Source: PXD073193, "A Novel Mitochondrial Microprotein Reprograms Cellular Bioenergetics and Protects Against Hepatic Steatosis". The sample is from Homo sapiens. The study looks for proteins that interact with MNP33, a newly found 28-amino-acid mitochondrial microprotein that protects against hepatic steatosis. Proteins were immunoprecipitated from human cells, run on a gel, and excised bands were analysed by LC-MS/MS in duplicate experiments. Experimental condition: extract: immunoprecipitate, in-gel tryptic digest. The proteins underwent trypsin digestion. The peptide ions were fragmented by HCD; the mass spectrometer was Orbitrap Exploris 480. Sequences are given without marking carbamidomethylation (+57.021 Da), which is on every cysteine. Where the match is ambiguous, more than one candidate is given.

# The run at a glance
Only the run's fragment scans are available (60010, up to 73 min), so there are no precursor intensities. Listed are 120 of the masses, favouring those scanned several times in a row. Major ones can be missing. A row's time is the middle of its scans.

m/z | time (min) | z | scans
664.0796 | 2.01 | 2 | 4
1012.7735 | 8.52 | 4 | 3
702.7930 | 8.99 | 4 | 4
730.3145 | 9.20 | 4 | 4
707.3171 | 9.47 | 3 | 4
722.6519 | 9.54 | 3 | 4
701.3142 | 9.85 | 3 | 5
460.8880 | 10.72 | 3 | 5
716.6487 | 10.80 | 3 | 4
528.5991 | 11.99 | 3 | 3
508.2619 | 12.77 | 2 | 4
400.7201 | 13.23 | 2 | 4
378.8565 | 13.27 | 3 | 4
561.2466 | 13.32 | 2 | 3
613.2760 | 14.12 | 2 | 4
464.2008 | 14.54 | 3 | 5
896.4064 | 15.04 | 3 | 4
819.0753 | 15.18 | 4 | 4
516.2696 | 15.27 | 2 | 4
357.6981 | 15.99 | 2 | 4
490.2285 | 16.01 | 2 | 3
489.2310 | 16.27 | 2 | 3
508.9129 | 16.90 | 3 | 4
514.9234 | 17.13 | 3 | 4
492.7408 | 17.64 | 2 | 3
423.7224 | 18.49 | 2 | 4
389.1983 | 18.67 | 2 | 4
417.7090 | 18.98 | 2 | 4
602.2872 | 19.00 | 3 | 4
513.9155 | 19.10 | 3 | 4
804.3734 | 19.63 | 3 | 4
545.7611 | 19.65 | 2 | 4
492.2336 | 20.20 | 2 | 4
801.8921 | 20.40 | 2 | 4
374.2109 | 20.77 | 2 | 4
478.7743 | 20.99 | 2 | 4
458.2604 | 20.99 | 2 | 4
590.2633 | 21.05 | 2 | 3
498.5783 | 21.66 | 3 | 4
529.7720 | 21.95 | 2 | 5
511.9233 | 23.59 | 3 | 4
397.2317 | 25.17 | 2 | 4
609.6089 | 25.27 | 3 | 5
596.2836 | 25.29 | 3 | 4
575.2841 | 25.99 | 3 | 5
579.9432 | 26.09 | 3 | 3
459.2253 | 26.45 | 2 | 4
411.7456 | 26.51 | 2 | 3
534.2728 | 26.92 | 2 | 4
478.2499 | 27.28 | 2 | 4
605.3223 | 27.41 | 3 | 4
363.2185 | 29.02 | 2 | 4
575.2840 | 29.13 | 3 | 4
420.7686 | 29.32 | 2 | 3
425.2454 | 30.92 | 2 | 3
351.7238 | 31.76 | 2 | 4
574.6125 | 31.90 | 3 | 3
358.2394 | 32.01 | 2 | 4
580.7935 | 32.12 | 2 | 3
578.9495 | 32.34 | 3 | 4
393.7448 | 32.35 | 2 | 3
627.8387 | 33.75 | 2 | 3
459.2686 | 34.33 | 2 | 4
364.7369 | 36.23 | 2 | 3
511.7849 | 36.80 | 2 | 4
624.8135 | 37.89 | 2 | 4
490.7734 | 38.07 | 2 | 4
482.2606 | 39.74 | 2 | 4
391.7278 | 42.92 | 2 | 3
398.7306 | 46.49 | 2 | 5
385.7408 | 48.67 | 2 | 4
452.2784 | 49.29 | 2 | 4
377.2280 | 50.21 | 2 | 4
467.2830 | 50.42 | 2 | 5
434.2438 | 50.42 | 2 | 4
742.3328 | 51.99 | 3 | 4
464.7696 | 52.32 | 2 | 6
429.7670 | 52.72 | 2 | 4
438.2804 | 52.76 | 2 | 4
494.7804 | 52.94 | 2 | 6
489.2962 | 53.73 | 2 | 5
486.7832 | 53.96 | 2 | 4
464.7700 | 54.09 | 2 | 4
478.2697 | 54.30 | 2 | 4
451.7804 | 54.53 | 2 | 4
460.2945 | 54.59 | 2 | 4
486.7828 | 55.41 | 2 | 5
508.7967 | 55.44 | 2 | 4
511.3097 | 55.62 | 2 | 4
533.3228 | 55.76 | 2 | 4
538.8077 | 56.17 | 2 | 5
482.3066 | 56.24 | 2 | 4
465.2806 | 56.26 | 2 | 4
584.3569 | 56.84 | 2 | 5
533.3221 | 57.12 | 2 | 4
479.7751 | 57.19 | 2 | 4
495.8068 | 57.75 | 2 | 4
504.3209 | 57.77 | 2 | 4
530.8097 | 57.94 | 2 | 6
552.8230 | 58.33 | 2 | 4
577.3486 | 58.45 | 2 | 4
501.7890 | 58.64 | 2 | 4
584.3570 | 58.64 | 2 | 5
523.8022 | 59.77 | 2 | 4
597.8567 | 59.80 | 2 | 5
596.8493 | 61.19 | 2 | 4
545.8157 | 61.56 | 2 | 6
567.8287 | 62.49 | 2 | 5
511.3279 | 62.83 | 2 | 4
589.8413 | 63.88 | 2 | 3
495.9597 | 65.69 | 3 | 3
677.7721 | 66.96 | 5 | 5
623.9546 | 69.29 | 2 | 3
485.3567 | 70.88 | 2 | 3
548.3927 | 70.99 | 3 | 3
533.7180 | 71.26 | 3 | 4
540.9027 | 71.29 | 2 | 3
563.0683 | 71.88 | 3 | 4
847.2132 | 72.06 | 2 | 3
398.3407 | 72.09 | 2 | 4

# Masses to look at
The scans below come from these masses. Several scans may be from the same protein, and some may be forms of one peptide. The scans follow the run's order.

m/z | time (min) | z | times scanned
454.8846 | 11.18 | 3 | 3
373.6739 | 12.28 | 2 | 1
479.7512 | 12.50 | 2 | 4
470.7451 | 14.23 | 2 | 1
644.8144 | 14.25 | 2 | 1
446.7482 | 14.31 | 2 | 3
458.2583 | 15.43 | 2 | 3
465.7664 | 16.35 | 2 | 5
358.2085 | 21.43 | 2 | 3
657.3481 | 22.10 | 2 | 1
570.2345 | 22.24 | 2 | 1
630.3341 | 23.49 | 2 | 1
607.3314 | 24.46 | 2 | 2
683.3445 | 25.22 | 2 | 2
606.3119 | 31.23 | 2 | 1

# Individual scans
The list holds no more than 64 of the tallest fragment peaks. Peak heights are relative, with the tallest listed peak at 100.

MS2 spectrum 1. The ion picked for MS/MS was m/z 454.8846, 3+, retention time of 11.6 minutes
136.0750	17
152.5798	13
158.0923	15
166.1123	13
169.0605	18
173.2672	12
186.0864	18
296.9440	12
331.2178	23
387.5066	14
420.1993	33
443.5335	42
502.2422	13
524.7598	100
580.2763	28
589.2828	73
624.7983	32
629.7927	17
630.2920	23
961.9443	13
ID: NAEKYAEED[-18.0106]RR
Match probability: 15%
Lower-ranked matches: NAEKYAE[-18.0106]EDRR [10%]; NAEKYAEE[-18.0106]DRR [10%]
These differ only in where the modification sits.
Protein: Stress-70 protein, mitochondrial (HSPA9, P38646), if the peptide is right
Fragment ions (top candidate):
136.08 Y immonium
158.09 a2
166.11 y2++
169.06 b2-NH3
186.09 b2
331.22 y2
524.76 y8++
580.28 y9-H2O++
589.28 y9++
624.80 y10++

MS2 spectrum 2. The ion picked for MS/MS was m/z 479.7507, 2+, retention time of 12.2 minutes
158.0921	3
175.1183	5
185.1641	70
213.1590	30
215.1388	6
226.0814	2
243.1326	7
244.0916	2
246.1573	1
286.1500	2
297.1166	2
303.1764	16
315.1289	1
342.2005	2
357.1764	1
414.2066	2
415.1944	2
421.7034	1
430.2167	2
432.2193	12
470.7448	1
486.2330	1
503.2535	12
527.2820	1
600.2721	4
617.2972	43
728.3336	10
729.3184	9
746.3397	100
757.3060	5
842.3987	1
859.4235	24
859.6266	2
ID: VLENAEGAR
Match probability: 99%
Lower-ranked matches: none
Protein: Stress-70 protein, mitochondrial (HSPA9, P38646)
Fragment ions:
158.09 y1-NH3
175.12 y1
185.16 a2
213.16 b2
215.14 internal LE-CO
226.08 internal EN-H2O
243.13 internal LE
244.09 internal EN
246.16 y2
286.15 y3-NH3
297.12 internal ENA-H2O
303.18 y3
315.13 internal ENA
342.20 b3
357.18 internal LEN
414.21 y4-H2O
415.19 y4-NH3
421.70 y8-NH3++
430.22 y8++
432.22 y4
470.74 prec-H2O++
486.23 y5-NH3
503.25 y5
527.28 b5
600.27 y6-NH3
617.30 y6
728.33 y7-H2O
729.32 y7-NH3
746.34 y7
842.40 y8-NH3
859.42 y8

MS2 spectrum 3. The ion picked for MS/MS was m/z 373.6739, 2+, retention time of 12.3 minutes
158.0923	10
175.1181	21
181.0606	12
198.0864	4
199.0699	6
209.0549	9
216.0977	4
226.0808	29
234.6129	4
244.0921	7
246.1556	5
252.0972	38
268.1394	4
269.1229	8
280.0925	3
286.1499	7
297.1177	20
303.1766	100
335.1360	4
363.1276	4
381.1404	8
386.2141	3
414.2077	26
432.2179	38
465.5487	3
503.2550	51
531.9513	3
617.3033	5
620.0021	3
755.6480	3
Compared with scan 2, the neutral mass is about 212.15 Da lighter. Shared peaks include scan 2's y1, y2, y3, y4, y5 and y6.
ID: ENAEGAR
Match probability: 99%
Lower-ranked matches: none
Protein: Stress-70 protein, mitochondrial (HSPA9, P38646)
Fragment ions:
158.09 y1-NH3
175.12 y1
216.10 a2
226.08 b2-H2O
244.09 b2
246.16 y2
286.15 y3-NH3
297.12 b3-H2O
303.18 y3
414.21 y4-H2O
432.22 y4
503.26 y5
617.30 y6

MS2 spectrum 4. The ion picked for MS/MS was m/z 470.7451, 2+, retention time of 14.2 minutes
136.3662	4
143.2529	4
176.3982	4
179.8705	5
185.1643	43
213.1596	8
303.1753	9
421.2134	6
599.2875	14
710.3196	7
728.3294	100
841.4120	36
Relative to scan 2, the neutral mass is about 18.01 Da lighter. Shared peaks include that scan's b2 and y3. Shifted by that mass, divided by the ion's charge: that scan's y6 to 599.29, y7 to 728.33, y8 to 841.41, y8++ to 421.21.
ID: VLENAE[-18.0106]GAR
Match probability: 85%
Lower-ranked matches: none
Protein: Stress-70 protein, mitochondrial (HSPA9, P38646)
Fragment ions:
185.16 a2
213.16 b2
303.18 y3
421.21 y8++
599.29 y6
710.32 y7-H2O
728.33 y7
841.41 y8

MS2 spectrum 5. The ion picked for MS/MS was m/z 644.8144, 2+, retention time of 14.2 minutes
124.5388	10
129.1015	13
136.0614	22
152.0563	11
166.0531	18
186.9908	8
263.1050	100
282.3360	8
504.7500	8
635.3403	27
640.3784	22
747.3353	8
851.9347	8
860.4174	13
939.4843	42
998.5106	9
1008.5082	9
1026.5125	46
ID: IIRQEPSDSPM[+15.9949]
Match probability: 90%
Lower-ranked matches: none
Protein: Desmoglein-1 (DSG1, Q02413), a common contaminant
Fragment ions:
166.05 y1
263.11 y2
504.75 b9-H2O++
640.38 b5
939.48 b8
1008.51 b9-H2O
1026.51 b9

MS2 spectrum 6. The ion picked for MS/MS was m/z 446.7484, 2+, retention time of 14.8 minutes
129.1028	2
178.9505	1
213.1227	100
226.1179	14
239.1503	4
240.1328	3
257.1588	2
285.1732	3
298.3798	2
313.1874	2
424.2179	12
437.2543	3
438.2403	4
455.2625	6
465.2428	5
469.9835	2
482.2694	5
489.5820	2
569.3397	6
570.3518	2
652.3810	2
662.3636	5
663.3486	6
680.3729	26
ID: KQPTPQPP
Match probability: 55%
Lower-ranked matches: none
Protein: Loricrin (LORICRIN, P23490), if the peptide is right
Fragment ions:
213.12 y2
226.12 internal QP
239.15 b2-H2O
240.13 b2-NH3
257.16 b2
424.22 internal QPTP
437.25 b4-H2O
438.24 y4
455.26 b4
652.38 a6
662.36 b6-H2O
663.35 b6-NH3
680.37 b6

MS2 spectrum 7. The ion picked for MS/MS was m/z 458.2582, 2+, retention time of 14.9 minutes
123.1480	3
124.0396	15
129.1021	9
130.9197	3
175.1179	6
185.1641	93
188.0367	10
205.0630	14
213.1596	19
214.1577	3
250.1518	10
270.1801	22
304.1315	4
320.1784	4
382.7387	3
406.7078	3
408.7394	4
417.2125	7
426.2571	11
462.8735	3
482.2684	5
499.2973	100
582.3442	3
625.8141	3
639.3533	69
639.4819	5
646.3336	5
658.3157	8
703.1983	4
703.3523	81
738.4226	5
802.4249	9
ID: LVGM[+15.9949]PAK[+27.9949]R
Match probability: 90%
Lower-ranked matches: none
Protein: Stress-70 protein, mitochondrial (HSPA9, P38646)
Fragment ions:
175.12 y1
185.16 a2
205.06 internal GM[+15.9949]
213.16 b2
250.15 y4++
270.18 b3
304.13 internal VGM[+15.9949]
417.21 b4
426.26 prec-CH4SO++
482.27 y4-NH3
499.30 y4
639.35 y6-CH4SO
646.33 y5
703.35 y6
738.42 y7-CH4SO
802.42 y7

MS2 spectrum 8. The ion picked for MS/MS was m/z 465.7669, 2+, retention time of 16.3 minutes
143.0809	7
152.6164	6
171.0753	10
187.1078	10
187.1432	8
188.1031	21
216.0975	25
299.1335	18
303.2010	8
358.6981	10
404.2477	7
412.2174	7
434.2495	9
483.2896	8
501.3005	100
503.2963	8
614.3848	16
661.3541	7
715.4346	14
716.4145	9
ID: NTTIPTK[+27.9949]K
Match probability: 85%
Lower-ranked matches: none
Protein: Stress-70 protein, mitochondrial (HSPA9, P38646)
Fragment ions:
188.10 a2
216.10 b2
299.13 b3-H2O
303.20 y2
404.25 y3
412.22 b4-H2O
483.29 y4-H2O
501.30 y4
614.38 y5
715.43 y6

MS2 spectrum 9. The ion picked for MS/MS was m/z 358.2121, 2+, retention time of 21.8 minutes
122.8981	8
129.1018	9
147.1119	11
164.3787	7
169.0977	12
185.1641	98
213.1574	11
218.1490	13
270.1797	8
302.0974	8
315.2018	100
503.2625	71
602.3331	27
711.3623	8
Relative to scan 7, the neutral mass is about 200.09 Da lighter. The peaks in common include scan 7's b2 and b3. Shifted by that mass: that scan's y6 to 503.26 (y5 here), y7 to 602.33 (y6 here).
ID: LVGMPAK
Match probability: 98%
Lower-ranked matches: none
Protein: Stress-70 protein, mitochondrial (HSPA9, P38646)
Fragment ions:
129.10 y1-H2O
147.11 y1
169.10 internal PA
185.16 a2
213.16 b2
218.15 y2
270.18 b3
315.20 y3
503.26 y5
602.33 y6

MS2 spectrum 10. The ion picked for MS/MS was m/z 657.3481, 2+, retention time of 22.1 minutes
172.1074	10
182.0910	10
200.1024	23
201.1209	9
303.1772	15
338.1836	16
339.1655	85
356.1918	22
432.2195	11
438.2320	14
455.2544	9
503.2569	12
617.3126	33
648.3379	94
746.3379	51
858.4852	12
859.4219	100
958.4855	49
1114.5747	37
Compared with scan 2, the neutral mass is about 355.19 Da heavier. Shared peaks include scan 2's y3, y4, y5, y7 and y8.
ID: QAK[+27.9949]VLENAEGAR
Match probability: 90%
Lower-ranked matches: none
Protein: Stress-70 protein, mitochondrial (HSPA9, P38646)
Fragment ions:
172.11 a2
182.09 b2-H2O
200.10 b2
303.18 y3
338.18 b3-H2O
339.17 b3-NH3
356.19 b3
432.22 y4
438.23 b4-NH3
455.25 b4
503.26 y5
648.34 prec-H2O++
746.34 y7
859.42 y8
958.49 y9
1114.57 y10

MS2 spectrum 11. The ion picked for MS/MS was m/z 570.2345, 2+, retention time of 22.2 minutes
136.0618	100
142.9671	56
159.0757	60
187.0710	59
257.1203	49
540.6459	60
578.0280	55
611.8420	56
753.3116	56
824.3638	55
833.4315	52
ID: ADEQEIM[+15.9949]CK
Match probability: 90%
Lower-ranked matches: none
Protein: Zinc finger C4H2 domain-containing protein (ZC4H2, Q9NQZ6)
Fragment ions:
159.08 a2
187.07 b2
824.36 y6

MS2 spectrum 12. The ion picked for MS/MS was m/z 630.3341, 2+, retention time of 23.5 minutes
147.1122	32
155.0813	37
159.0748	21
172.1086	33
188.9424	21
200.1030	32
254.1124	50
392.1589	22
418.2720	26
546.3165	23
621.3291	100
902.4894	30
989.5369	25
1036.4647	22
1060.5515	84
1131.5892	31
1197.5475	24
ID: QAASS[+27.9949]LQQASLK
Match probability: 80%
Lower-ranked matches: none
Protein: Stress-70 protein, mitochondrial (HSPA9, P38646), if the peptide is right
Fragment ions:
147.11 y1
159.07 internal AS
172.11 a2
200.10 b2
254.11 b3-NH3
418.27 y4
546.32 y5
621.33 prec-H2O++
902.49 y8
989.54 y9
1060.55 y10
1131.59 y11

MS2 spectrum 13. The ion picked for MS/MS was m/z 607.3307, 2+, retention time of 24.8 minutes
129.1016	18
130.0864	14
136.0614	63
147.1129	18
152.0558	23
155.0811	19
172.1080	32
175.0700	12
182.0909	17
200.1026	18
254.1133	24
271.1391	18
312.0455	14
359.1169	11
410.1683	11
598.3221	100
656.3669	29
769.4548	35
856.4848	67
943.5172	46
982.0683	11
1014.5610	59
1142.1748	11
ID: QAASSLQQAS[-18.0106]LK
Match probability: 80%
Lower-ranked matches: none
Protein: Stress-70 protein, mitochondrial (HSPA9, P38646), if the peptide is right
Fragment ions:
129.10 y1-H2O
130.09 y1-NH3
147.11 y1
172.11 a2
175.07 internal SS
182.09 b2-H2O
200.10 b2
254.11 b3-NH3
271.14 b3
598.32 prec-H2O++
656.37 y6
769.45 y7
856.48 y8
943.52 y9
1014.56 y10

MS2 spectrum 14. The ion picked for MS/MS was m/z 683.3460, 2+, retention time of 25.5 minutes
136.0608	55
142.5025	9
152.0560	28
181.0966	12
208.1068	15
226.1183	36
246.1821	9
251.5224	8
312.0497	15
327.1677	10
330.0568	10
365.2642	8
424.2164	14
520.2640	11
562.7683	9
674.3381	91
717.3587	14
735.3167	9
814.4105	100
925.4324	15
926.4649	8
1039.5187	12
ID: QPTPQPPVDCVK
Match probability: 99%
Lower-ranked matches: none
Protein: Loricrin (LORICRIN, P23490)
Fragment ions:
208.11 b2-H2O
226.12 b2
246.18 y2
327.17 b3
424.22 b4
520.26 y9++
674.34 prec-H2O++
717.36 y6
814.41 y7
925.43 y8-NH3
1039.52 y9

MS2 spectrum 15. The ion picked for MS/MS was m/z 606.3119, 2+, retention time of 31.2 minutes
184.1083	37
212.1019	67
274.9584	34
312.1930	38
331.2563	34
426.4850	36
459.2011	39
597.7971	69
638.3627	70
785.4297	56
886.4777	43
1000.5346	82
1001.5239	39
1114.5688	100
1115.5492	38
ID: PNNTFYATKR
Match probability: 99%
Lower-ranked matches: none
Protein: Stress-70 protein, mitochondrial (HSPA9, P38646)
Fragment ions:
184.11 a2
212.10 b2
597.80 prec-NH3++
638.36 y5
785.43 y6
886.48 y7
1000.53 y8
1114.57 y9

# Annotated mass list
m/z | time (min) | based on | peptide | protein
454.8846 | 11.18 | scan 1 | NAEKYAEED[-18.0106]RR (only a guess) | HSPA9, if the peptide is right
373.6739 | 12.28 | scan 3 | ENAEGAR | HSPA9
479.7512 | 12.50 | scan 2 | VLENAEGAR | HSPA9
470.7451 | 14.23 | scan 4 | VLENAE[-18.0106]GAR | HSPA9
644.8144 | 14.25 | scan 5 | IIRQEPSDSPM[+15.9949] | DSG1, a contaminant
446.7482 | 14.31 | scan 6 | KQPTPQPP (uncertain) | LORICRIN, if the peptide is right
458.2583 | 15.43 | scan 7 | LVGM[+15.9949]PAK[+27.9949]R | HSPA9
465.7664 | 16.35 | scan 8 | NTTIPTK[+27.9949]K | HSPA9
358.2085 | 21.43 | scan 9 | LVGMPAK | HSPA9
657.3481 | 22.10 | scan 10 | QAK[+27.9949]VLENAEGAR | HSPA9
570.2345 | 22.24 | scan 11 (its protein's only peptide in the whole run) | ADEQEIM[+15.9949]CK | ZC4H2 (rests on one peptide)
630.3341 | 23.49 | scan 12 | QAASS[+27.9949]LQQASLK (uncertain) | HSPA9, if the peptide is right
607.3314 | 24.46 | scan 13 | QAASSLQQAS[-18.0106]LK (uncertain) | HSPA9, if the peptide is right
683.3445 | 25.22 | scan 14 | QPTPQPPVDCVK | LORICRIN
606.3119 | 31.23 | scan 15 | PNNTFYATKR | HSPA9

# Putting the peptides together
- Scans 2, 3, 4, 7, 8, 9, 10 and 15: 7 peptides of Stress-70 protein, mitochondrial (HSPA9, P38646). These scans cover residues 74-85, 100-107, 113-122 and 461-468 of its 679 residues. Scans 1, 12 and 13 may belong here too.